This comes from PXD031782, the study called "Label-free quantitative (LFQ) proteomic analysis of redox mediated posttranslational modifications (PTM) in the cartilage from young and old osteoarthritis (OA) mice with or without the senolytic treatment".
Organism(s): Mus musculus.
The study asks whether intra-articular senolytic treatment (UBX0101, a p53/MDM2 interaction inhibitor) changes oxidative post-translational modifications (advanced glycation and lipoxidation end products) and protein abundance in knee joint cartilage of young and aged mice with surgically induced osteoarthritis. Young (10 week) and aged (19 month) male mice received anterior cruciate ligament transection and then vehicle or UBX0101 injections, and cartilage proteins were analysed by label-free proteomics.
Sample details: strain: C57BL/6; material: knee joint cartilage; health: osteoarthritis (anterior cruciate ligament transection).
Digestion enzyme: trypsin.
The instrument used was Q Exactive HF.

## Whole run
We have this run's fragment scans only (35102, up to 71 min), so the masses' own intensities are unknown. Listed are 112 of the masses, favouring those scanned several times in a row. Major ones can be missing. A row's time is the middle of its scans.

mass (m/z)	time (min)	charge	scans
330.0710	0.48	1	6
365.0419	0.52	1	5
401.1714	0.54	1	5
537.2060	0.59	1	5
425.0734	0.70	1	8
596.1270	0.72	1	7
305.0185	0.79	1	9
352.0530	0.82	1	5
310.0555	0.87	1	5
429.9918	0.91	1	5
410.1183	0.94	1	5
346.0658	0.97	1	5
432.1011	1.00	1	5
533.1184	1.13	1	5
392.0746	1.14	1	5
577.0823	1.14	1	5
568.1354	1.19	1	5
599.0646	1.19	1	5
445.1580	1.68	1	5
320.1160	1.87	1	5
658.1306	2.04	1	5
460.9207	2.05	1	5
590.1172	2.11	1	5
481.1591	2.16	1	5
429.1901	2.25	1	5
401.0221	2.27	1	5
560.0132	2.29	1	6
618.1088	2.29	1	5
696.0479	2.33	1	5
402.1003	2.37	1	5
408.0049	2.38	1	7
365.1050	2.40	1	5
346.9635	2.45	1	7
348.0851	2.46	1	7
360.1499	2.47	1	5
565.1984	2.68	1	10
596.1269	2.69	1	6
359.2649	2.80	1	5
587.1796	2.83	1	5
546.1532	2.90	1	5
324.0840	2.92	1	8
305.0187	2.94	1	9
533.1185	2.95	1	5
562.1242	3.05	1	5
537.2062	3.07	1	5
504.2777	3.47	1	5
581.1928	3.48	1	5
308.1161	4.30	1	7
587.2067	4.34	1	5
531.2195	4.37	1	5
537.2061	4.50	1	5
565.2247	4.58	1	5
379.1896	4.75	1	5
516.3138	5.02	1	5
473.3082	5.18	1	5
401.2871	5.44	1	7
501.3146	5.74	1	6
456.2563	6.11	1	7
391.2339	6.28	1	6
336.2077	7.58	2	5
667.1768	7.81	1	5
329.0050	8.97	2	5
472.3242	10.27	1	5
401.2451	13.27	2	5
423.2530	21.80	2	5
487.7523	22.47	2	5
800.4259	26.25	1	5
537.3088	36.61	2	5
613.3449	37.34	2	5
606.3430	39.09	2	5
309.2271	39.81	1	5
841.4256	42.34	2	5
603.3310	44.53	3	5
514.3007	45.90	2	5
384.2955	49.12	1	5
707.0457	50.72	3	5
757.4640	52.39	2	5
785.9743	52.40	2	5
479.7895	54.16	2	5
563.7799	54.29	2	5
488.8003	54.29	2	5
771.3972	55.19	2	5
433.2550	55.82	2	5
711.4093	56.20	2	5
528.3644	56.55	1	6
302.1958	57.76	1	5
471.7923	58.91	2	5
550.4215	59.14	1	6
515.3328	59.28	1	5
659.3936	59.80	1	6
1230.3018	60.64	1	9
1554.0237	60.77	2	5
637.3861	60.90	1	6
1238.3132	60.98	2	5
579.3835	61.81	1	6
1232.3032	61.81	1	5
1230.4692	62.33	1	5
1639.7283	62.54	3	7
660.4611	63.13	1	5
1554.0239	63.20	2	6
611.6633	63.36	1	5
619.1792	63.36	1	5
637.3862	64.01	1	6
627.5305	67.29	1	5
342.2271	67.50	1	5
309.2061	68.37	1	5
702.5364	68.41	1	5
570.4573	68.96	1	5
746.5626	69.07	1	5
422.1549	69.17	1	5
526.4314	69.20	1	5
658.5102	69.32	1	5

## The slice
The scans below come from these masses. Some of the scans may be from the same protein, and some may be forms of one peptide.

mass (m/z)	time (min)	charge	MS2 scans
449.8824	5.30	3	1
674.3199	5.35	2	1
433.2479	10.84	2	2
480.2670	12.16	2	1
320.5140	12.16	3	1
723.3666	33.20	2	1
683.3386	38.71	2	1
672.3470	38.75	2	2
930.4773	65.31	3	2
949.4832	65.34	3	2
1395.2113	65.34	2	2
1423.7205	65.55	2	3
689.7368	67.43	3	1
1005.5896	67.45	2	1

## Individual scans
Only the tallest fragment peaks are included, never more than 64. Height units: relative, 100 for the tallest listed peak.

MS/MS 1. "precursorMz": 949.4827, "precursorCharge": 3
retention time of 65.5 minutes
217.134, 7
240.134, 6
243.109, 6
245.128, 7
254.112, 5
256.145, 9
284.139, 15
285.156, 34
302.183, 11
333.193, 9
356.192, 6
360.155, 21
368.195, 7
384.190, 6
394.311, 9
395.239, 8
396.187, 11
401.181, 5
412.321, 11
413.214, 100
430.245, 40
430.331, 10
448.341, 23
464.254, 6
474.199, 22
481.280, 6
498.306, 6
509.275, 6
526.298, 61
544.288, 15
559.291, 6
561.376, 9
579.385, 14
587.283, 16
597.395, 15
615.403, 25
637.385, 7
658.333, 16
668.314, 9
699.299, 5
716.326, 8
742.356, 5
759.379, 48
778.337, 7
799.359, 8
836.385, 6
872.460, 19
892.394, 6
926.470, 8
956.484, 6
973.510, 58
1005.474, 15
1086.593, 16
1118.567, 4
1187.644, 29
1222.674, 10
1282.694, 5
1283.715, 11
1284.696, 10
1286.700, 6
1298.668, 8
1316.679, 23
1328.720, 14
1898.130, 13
Top hit: [Carbamidomethyl]-LNQLPSSFPFDNLETLTLTNNPWK
Confidence: 0.70
Protein: Chondroadherin (Chad, O55226), if the peptide is right
Peaks accounted for:
| m/z | ion |
|---|---|
| 217.134 | int(FP-CO) |
| 243.109 | int(NQ) |
| 245.128 | int(FP) |
| 256.145 | int(PW-CO) |
| 284.139 | int(PW) |
| 285.156 | b2 |
| 333.193 | y2 |
| 356.192 | int(NQL) |
| 360.155 | int(PFD) |
| 396.187 | b3-NH3 |
| 413.214 | b3 |
| 430.245 | y3 |
| 474.199 | int(PFDN) |
| 498.306 | a4 |
| 509.275 | b4-NH3 |
| 526.298 | b4 |
| 544.288 | y4 |
| 587.283 | int(PFDNL) |
| 658.333 | y5 |
| 716.326 | int(PFDNLE) |
| 742.356 | y6-NH3 |
| 759.379 | y6 |
| 872.460 | y7 |
| 926.470 | b8-H2O |
| 956.484 | y8-NH3 |
| 973.510 | y8 |
| 1086.593 | y9 |
| 1187.644 | y10 |
| 1298.668 | y11-H2O |
| 1316.679 | y11 |

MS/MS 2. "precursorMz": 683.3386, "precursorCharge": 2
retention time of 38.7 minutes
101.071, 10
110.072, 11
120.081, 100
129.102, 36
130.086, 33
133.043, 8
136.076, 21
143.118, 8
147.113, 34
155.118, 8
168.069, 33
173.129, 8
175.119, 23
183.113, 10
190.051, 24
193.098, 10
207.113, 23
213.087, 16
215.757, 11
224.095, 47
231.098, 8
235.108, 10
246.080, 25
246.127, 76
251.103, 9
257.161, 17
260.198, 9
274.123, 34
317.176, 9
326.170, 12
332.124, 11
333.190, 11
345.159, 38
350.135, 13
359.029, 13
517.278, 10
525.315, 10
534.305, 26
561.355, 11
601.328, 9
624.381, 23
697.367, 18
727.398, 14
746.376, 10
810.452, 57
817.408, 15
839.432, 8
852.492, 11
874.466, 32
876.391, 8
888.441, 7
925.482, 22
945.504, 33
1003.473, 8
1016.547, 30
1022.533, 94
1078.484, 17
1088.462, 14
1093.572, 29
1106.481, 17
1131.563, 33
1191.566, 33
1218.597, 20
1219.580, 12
Top hit: unidentified

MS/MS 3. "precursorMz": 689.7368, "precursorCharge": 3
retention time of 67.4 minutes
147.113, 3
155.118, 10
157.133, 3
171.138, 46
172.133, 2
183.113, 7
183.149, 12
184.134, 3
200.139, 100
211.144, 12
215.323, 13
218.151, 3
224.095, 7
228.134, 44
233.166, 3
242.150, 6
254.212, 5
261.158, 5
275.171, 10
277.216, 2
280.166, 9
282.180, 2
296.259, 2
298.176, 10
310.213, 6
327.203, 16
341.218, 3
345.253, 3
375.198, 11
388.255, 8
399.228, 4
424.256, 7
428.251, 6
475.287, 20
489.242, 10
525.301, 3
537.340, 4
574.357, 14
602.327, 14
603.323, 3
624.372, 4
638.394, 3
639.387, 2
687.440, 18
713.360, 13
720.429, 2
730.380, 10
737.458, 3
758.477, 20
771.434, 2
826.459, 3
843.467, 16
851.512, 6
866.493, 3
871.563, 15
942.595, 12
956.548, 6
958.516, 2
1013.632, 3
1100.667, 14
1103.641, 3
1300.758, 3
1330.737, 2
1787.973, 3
Top hit: [Carbamidomethyl]-GLLSPLVNLFILQLNNNK
Confidence: 0.75
Protein: Chondroadherin (Chad, O55226), if the peptide is right
Peaks accounted for:
| m/z | ion |
|---|---|
| 147.113 | y1 |
| 183.149 | int(PL-CO) |
| 200.139 | a2 |
| 211.144 | int(PL) |
| 228.134 | b2 |
| 242.150 | int(LQ) |
| 261.158 | y2 |
| 280.166 | int(LSP-H2O) |
| 298.176 | int(LSP) |
| 310.213 | int(PLV) |
| 327.203 | int(LVN) |
| 341.218 | b3 |
| 375.198 | y3 |
| 424.256 | int(PLVN) |
| 428.251 | b4 |
| 489.242 | y4 |
| 525.301 | b5 |
| 537.340 | int(PLVNL) |
| 602.327 | y5 |
| 638.394 | b6 |
| 713.360 | y6-NH3 |
| 730.380 | y6 |
| 737.458 | b7 |
| 843.467 | y7 |
| 851.512 | b8 |
| 956.548 | y8 |
| 1103.641 | y9 |
| 1330.737 | y11 |

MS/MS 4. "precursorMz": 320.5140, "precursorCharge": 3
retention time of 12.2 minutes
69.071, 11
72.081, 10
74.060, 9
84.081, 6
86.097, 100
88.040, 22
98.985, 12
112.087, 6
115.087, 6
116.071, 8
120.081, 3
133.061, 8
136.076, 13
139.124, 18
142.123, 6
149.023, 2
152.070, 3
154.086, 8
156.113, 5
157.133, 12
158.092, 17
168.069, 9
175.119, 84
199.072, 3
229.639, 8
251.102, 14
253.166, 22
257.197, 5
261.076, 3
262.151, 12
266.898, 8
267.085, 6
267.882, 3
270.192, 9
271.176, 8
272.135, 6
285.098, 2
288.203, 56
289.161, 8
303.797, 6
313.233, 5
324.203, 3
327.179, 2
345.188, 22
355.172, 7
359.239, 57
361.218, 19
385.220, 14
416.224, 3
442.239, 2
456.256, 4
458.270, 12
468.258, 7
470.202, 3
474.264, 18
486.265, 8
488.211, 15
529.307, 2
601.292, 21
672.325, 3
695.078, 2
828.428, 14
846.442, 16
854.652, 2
Top hit: IRDTDALR
Confidence: 0.99
Protein: Chondroadherin (Chad, O55226)
Peaks accounted for:
| m/z | ion |
|---|---|
| 74.060 | imm. T |
| 86.097 | imm. L/I |
| 88.040 | imm. D |
| 112.087 | imm. R-NH3 |
| 158.092 | y1-NH3 |
| 175.119 | y1 |
| 253.166 | b2-NH3 |
| 270.192 | b2 |
| 271.176 | y2-NH3 |
| 272.135 | int(RD) |
| 288.203 | y2 |
| 359.239 | y3 |
| 385.220 | b3 |
| 456.256 | y4-H2O |
| 458.270 | a4 |
| 468.258 | b4-H2O |
| 474.264 | y4 |
| 486.265 | b4 |
| 488.211 | int(RDTD) |
| 601.292 | b5 |
| 672.325 | b6 |
| 828.428 | y7-H2O |
| 846.442 | y7 |

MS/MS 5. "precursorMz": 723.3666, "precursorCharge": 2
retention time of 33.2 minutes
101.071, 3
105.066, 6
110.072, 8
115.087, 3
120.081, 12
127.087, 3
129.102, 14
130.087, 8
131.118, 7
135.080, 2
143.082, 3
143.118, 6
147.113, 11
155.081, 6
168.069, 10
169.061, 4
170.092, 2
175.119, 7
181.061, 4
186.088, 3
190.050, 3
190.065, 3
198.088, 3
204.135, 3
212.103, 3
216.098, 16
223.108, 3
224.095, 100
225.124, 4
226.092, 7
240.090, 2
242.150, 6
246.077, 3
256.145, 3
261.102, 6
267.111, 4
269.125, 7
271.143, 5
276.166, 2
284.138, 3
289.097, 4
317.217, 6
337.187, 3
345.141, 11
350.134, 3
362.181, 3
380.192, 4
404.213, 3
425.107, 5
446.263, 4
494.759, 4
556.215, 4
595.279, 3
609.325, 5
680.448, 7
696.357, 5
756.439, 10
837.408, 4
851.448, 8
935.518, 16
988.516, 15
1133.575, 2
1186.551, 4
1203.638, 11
Top hit: SQELHELYEGLK
Confidence: 0.99
Protein: Pyridoxal kinase (Pdxk, Q8K183)
Peaks accounted for:
| m/z | ion |
|---|---|
| 101.071 | imm. Q |
| 110.072 | imm. H |
| 129.102 | y1-H2O |
| 130.087 | y1-NH3 |
| 147.113 | y1 |
| 198.088 | b2-H2O |
| 216.098 | b2 |
| 317.217 | y3 |
| 345.141 | b3 |
| 350.134 | int(YEG) |
| 362.181 | int(ELH-H2O) |
| 380.192 | int(ELH) |
| 446.263 | y4 |
| 494.759 | y8++ |
| 595.279 | b5 |
| 609.325 | y5 |
| 837.408 | b7 |
| 851.448 | y7 |
| 988.516 | y8 |
| 1186.551 | b10 |

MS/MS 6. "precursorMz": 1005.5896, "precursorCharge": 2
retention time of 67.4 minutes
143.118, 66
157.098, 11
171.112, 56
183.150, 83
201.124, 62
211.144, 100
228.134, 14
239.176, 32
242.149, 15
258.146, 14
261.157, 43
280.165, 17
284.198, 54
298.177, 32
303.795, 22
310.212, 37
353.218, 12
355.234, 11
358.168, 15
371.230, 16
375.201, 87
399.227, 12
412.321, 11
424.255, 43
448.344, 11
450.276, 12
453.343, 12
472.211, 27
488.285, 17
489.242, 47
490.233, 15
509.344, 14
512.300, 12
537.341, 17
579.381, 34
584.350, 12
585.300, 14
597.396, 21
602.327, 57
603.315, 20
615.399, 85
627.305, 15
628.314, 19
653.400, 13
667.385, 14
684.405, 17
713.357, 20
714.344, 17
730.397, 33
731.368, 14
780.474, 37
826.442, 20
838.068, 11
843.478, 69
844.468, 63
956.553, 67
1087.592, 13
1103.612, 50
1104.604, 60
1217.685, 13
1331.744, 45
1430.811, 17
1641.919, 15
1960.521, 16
Top hit: GLLSPLVNLFILQLNNNK
Confidence: 0.99
Protein: Chondroadherin (Chad, O55226)
Peaks accounted for:
| m/z | ion |
|---|---|
| 143.118 | a2 |
| 171.112 | b2 |
| 261.157 | y2 |
| 280.165 | int(LSP-H2O) |
| 284.198 | b3 |
| 298.177 | int(LSP) |
| 310.212 | int(PLV) |
| 353.218 | b4-H2O |
| 355.234 | int(ILQ) |
| 358.168 | y3-NH3 |
| 371.230 | b4 |
| 375.201 | y3 |
| 424.255 | int(PLVN) |
| 450.276 | b5-H2O |
| 472.211 | y4-NH3 |
| 488.285 | int(NLFI) |
| 489.242 | y4 |
| 537.341 | int(PLVNL) |
| 585.300 | y5-NH3 |
| 602.327 | y5 |
| 684.405 | int(PLVNLF) |
| 713.357 | y6-NH3 |
| 826.442 | y7-NH3 |
| 843.478 | y7 |
| 956.553 | y8 |
| 1103.612 | y9 |

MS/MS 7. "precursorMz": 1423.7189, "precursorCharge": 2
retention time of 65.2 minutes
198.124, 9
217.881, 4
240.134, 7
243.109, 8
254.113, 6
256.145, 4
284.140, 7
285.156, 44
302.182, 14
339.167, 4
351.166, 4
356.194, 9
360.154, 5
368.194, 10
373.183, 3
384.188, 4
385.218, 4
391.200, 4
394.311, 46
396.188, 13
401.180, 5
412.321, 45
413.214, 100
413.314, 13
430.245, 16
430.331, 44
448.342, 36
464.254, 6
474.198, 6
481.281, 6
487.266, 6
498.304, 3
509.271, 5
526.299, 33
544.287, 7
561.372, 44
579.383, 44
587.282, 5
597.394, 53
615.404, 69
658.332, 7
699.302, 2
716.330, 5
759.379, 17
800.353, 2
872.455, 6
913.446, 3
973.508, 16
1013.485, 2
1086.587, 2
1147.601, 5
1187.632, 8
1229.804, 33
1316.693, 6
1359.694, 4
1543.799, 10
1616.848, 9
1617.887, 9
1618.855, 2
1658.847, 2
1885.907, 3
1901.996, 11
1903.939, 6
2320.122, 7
Top hit: [Carbamidomethyl]-LNQLPSSFPFDNLETLTLTNNPWK
Confidence: 0.70
Protein: Chondroadherin (Chad, O55226), if the peptide is right
Peaks accounted for:
| m/z | ion |
|---|---|
| 285.156 | b2 |
| 356.194 | int(NQL) |
| 360.154 | int(PFD) |
| 385.218 | a3 |
| 396.188 | b3-NH3 |
| 413.214 | b3 |
| 430.245 | y3 |
| 474.198 | int(PFDN) |
| 498.304 | a4 |
| 509.271 | b4-NH3 |
| 526.299 | b4 |
| 544.287 | y4 |
| 587.282 | int(PFDNL) |
| 658.332 | y5 |
| 716.330 | int(PFDNLE) |
| 759.379 | y6 |
| 872.455 | y7 |
| 973.508 | y8 |
| 1086.587 | y9 |
| 1187.632 | y10 |
| 1316.693 | y11 |
| 1543.799 | y13 |
| 1658.847 | y14 |

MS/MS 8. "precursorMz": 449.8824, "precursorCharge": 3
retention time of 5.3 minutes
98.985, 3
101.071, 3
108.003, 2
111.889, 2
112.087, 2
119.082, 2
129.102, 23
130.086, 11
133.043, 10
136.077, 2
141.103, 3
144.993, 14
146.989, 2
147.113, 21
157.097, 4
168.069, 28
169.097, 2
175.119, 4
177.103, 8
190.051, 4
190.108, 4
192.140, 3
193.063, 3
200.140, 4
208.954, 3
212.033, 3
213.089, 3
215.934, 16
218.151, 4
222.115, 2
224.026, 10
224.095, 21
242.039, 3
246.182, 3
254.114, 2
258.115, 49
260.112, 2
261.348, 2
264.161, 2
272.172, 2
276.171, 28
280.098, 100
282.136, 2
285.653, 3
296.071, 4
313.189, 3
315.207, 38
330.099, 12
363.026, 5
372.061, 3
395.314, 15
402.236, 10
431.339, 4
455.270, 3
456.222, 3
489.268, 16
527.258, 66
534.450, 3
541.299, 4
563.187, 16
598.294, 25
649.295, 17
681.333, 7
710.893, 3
Top hit: ASRPDATC[Carbamidomethyl]SSPAK
Confidence: 0.99
Protein: Chondroadherin (Chad, O55226)
Peaks accounted for:
| m/z | ion |
|---|---|
| 112.087 | imm. R-NH3 |
| 129.102 | y1-H2O |
| 130.086 | y1-NH3 |
| 133.043 | imm. C(cam) |
| 147.113 | y1 |
| 200.140 | y2-H2O |
| 218.151 | y2 |
| 315.207 | y3 |
| 402.236 | y4 |
| 456.222 | int(SRPD) |
| 489.268 | y5 |
| 527.258 | b5 |
| 598.294 | b6 |
| 649.295 | y6 |
| 681.333 | b7-H2O |

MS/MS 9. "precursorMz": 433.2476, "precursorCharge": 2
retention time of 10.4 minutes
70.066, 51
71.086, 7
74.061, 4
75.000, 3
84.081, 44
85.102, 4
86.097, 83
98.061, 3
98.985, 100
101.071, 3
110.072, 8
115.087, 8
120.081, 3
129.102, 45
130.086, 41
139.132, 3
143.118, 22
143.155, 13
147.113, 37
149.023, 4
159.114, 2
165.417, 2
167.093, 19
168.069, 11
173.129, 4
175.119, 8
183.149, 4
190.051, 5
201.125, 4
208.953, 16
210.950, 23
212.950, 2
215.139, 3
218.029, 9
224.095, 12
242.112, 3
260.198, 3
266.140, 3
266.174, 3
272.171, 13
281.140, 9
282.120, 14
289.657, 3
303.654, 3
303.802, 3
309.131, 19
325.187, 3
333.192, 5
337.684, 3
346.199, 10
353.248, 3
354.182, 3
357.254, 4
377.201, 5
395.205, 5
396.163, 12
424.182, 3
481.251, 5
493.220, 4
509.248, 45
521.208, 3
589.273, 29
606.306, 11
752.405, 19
Top hit: LSH[Carbamidomethyl]NPLK
Confidence: 0.90
Protein: Chondroadherin (Chad, O55226)
Peaks accounted for:
| m/z | ion |
|---|---|
| 70.066 | imm. P |
| 84.081 | imm. K-NH3 |
| 86.097 | imm. L/I |
| 110.072 | imm. H |
| 129.102 | y1-H2O |
| 130.086 | y1-NH3 |
| 147.113 | y1 |
| 173.129 | a2 |
| 201.125 | b2 |
| 260.198 | y2 |
| 282.120 | int(SH[Carbamidomethyl]) |
| 303.654 | b5++ |
| 309.131 | int(H[Carbamidomethyl]N) |
| 325.187 | int(NPL) |
| 333.192 | y5++ |
| 357.254 | y3 |
| 395.205 | b3 |
| 396.163 | int(SH[Carbamidomethyl]N) |
| 481.251 | a4 |
| 493.220 | int(SH[Carbamidomethyl]NP) |
| 509.248 | b4 |
| 589.273 | b5-NH3 |
| 606.306 | b5 |
| 752.405 | y6 |

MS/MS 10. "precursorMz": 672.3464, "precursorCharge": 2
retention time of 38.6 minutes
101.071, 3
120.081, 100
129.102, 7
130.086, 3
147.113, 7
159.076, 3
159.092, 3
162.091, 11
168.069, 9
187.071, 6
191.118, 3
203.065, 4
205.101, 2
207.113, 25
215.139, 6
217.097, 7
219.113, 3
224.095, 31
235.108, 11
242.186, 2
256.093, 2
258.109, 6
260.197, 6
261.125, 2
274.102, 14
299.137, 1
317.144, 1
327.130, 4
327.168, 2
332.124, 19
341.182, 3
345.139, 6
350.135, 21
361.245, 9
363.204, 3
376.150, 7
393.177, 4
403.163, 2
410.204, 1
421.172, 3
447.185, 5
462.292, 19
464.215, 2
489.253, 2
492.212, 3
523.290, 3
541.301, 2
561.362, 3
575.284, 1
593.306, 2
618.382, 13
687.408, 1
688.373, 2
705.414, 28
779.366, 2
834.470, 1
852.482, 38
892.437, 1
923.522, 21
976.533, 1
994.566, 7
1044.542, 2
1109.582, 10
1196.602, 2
Top hit: FSDAAFSGVTTLK
Confidence: 0.99
Protein: Chondroadherin (Chad, O55226)
Peaks accounted for:
| m/z | ion |
|---|---|
| 120.081 | imm. F |
| 129.102 | y1-H2O |
| 130.086 | y1-NH3 |
| 147.113 | y1 |
| 159.076 | int(DA-CO) |
| 187.071 | int(DA) |
| 191.118 | int(AF-CO) |
| 203.065 | int(SD) |
| 207.113 | a2 |
| 215.139 | int(TL) |
| 217.097 | b2-H2O |
| 219.113 | int(AF) |
| 235.108 | b2 |
| 242.186 | y2-H2O |
| 256.093 | int(SDA-H2O) |
| 258.109 | int(DAA) |
| 260.197 | y2 |
| 274.102 | int(SDA) |
| 332.124 | b3-H2O |
| 345.139 | int(SDAA) |
| 350.135 | b3 |
| 361.245 | y3 |
| 393.177 | a4 |
| 403.163 | b4-H2O |
| 421.172 | b4 |
| 462.292 | y4 |
| 464.215 | a5 |
| 492.212 | b5 |
| 561.362 | y5 |
| 618.382 | y6 |
| 687.408 | y7-H2O |
| 705.414 | y7 |
| 834.470 | y8-H2O |
| 852.482 | y8 |
| 923.522 | y9 |
| 1109.582 | y11 |

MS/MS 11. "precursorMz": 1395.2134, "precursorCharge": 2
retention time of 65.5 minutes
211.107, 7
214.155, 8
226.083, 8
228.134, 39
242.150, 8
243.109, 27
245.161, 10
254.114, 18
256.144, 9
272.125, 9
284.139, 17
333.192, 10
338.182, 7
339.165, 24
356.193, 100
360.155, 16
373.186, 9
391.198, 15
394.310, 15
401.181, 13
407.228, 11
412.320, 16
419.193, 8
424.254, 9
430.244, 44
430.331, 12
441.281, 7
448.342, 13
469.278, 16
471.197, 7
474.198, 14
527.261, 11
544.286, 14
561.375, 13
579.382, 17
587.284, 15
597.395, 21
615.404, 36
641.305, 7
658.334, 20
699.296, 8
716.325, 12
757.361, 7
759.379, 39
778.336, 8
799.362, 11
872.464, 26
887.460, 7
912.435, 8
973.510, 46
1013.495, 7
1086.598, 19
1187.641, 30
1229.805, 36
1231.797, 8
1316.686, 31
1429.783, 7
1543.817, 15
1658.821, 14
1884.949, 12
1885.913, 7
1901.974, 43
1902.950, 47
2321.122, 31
Top hit: LNQLPSSFPFDNLETLTLTNNPWK
Confidence: 0.99
Protein: Chondroadherin (Chad, O55226)
Peaks accounted for:
| m/z | ion |
|---|---|
| 211.107 | b2-NH3 |
| 214.155 | int(QL-CO) |
| 228.134 | b2 |
| 242.150 | int(QL) |
| 243.109 | int(NQ) |
| 254.114 | int(PSS-H2O) |
| 256.144 | int(PW-CO) |
| 272.125 | int(PSS) |
| 284.139 | int(PW) |
| 333.192 | y2 |
| 338.182 | b3-H2O |
| 339.165 | b3-NH3 |
| 356.193 | b3 |
| 360.155 | int(PFD) |
| 419.193 | int(PSSF) |
| 430.244 | y3 |
| 441.281 | a4 |
| 469.278 | b4 |
| 474.198 | int(PFDN) |
| 527.261 | y4-NH3 |
| 544.286 | y4 |
| 587.284 | int(PFDNL) |
| 641.305 | y5-NH3 |
| 658.334 | y5 |
| 716.325 | int(PFDNLE) |
| 759.379 | y6 |
| 872.464 | y7 |
| 887.460 | b8 |
| 973.510 | y8 |
| 1086.598 | y9 |
| 1187.641 | y10 |
| 1316.686 | y11 |
| 1429.783 | y12 |
| 1543.817 | y13 |
| 1658.821 | y14 |
| 1884.949 | y16-H2O |
| 1885.913 | y16-NH3 |
| 1902.950 | y16 |
| 2321.122 | y20 |

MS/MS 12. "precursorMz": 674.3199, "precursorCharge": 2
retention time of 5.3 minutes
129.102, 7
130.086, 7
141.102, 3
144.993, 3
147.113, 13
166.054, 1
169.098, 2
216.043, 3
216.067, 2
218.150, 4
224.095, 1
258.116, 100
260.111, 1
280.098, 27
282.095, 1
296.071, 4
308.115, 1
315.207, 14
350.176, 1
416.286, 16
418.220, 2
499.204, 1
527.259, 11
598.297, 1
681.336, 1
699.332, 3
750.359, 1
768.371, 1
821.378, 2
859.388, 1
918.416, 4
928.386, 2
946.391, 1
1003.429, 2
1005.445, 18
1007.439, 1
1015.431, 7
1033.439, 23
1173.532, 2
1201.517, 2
Same neutral mass as scan 8, in a different charge state and at about the same time. Recurring here: scan 8's b5, b6, y1, y2 and y3.
Top hit: ASRPDATC[Carbamidomethyl]SSPAK
Confidence: 0.99
Protein: Chondroadherin (Chad, O55226)
Peaks accounted for:
| m/z | ion |
|---|---|
| 129.102 | y1-H2O |
| 130.086 | y1-NH3 |
| 147.113 | y1 |
| 218.150 | y2 |
| 315.207 | y3 |
| 350.176 | b7++ |
| 527.259 | b5 |
| 598.297 | b6 |
| 681.336 | b7-H2O |
| 699.332 | b7 |
| 750.359 | y7 |
| 821.378 | y8 |
| 859.388 | b8 |
| 918.416 | y9-H2O |
| 928.386 | b9-H2O |
| 946.391 | b9 |
| 1005.445 | a10 |
| 1015.431 | b10-H2O |
| 1033.439 | b10 |
| 1173.532 | a12 |
| 1201.517 | b12 |

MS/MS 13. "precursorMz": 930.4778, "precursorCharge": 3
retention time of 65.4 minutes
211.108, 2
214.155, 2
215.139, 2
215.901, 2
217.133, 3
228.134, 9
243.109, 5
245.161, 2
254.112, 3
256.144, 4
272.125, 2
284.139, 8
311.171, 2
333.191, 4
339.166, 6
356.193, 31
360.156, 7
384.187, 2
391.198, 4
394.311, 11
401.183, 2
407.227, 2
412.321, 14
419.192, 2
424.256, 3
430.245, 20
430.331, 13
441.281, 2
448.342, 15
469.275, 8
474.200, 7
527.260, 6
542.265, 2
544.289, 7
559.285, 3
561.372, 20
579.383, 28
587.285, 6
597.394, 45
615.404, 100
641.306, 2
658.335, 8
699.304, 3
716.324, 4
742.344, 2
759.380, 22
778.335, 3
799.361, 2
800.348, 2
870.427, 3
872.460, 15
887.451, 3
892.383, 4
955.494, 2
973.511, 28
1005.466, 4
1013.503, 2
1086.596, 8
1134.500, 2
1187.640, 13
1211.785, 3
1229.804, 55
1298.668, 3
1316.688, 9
The same neutral mass as scan 11, in a different charge state and at about the same time. The peaks in common include scan 11's y4, y5, y6, y7, y8, y9, y10 and y11.
Top hit: LNQLPSSFPFDNLETLTLTNNPWK
Confidence: 0.99
Protein: Chondroadherin (Chad, O55226)
Peaks accounted for:
| m/z | ion |
|---|---|
| 211.108 | b2-NH3 |
| 228.134 | b2 |
| 254.112 | int(PSS-H2O) |
| 272.125 | int(PSS) |
| 333.191 | y2 |
| 339.166 | b3-NH3 |
| 356.193 | b3 |
| 360.156 | int(PFD) |
| 419.192 | int(PSSF) |
| 430.245 | y3 |
| 441.281 | a4 |
| 469.275 | b4 |
| 474.200 | int(PFDN) |
| 527.260 | y4-NH3 |
| 544.289 | y4 |
| 587.285 | int(PFDNL) |
| 641.306 | y5-NH3 |
| 658.335 | y5 |
| 716.324 | int(PFDNLE) |
| 742.344 | y6-NH3 |
| 759.380 | y6 |
| 870.427 | b8-NH3 |
| 872.460 | y7 |
| 887.451 | b8 |
| 955.494 | y8-H2O |
| 973.511 | y8 |
| 1086.596 | y9 |
| 1187.640 | y10 |
| 1298.668 | y11-H2O |
| 1316.688 | y11 |

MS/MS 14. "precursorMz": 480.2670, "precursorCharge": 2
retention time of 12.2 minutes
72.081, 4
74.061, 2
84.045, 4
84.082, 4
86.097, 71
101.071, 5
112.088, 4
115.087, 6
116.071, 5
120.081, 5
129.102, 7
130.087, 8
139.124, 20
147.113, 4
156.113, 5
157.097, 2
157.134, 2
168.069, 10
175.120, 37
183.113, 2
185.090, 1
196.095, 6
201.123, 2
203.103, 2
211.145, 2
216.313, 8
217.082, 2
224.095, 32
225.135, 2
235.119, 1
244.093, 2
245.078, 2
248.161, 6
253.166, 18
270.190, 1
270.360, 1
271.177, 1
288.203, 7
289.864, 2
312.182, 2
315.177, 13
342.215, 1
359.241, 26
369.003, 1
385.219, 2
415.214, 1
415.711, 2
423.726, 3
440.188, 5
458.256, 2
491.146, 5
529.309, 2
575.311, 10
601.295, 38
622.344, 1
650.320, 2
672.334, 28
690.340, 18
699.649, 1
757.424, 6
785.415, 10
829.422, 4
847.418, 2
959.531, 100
Same neutral mass as scan 4, in a different charge state and at about the same time. Recurring here: that scan's b2, b3, b5, b6, y1, y2 and y3.
Top hit: IRDTDALR
Confidence: 0.99
Protein: Chondroadherin (Chad, O55226)
Peaks accounted for:
| m/z | ion |
|---|---|
| 74.061 | imm. T |
| 86.097 | imm. L/I |
| 112.088 | imm. R-NH3 |
| 175.120 | y1 |
| 217.082 | int(DT) |
| 253.166 | b2-NH3 |
| 270.190 | b2 |
| 271.177 | y2-NH3 |
| 288.203 | y2 |
| 342.215 | y3-NH3 |
| 359.241 | y3 |
| 385.219 | b3 |
| 415.214 | y7-NH3++ |
| 423.726 | y7++ |
| 575.311 | y5 |
| 601.295 | b5 |
| 672.334 | b6 |
| 690.340 | y6 |
| 757.424 | a7 |
| 785.415 | b7 |
| 829.422 | y7-NH3 |
| 959.531 | p |

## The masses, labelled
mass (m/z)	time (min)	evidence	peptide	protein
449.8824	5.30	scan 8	ASRPDATC[Carbamidomethyl]SSPAK	Chad
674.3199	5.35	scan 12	ASRPDATC[Carbamidomethyl]SSPAK	Chad
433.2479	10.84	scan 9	LSH[Carbamidomethyl]NPLK	Chad
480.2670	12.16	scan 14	IRDTDALR	Chad
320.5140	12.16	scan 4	IRDTDALR	Chad
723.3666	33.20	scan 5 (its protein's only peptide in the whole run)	SQELHELYEGLK	Pdxk (rests on one peptide)
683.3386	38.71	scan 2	unknown	-
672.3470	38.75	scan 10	FSDAAFSGVTTLK	Chad
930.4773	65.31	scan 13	LNQLPSSFPFDNLETLTLTNNPWK	Chad
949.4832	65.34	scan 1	[Carbamidomethyl]-LNQLPSSFPFDNLETLTLTNNPWK (uncertain)	Chad, if the peptide is right
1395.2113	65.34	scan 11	LNQLPSSFPFDNLETLTLTNNPWK	Chad
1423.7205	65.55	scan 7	[Carbamidomethyl]-LNQLPSSFPFDNLETLTLTNNPWK (uncertain)	Chad, if the peptide is right
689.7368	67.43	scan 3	[Carbamidomethyl]-GLLSPLVNLFILQLNNNK (uncertain)	Chad, if the peptide is right
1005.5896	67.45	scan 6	GLLSPLVNLFILQLNNNK	Chad

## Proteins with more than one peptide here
- Scans 4, 6, 8, 9, 10, 11, 12, 13 and 14: 6 peptides of Chondroadherin (Chad, O55226). These scans cover residues 140-157, 225-231, 258-270, 279-302, 318-330 and 336-343 of its 358 residues. Scans 1, 3 and 7 may belong here too.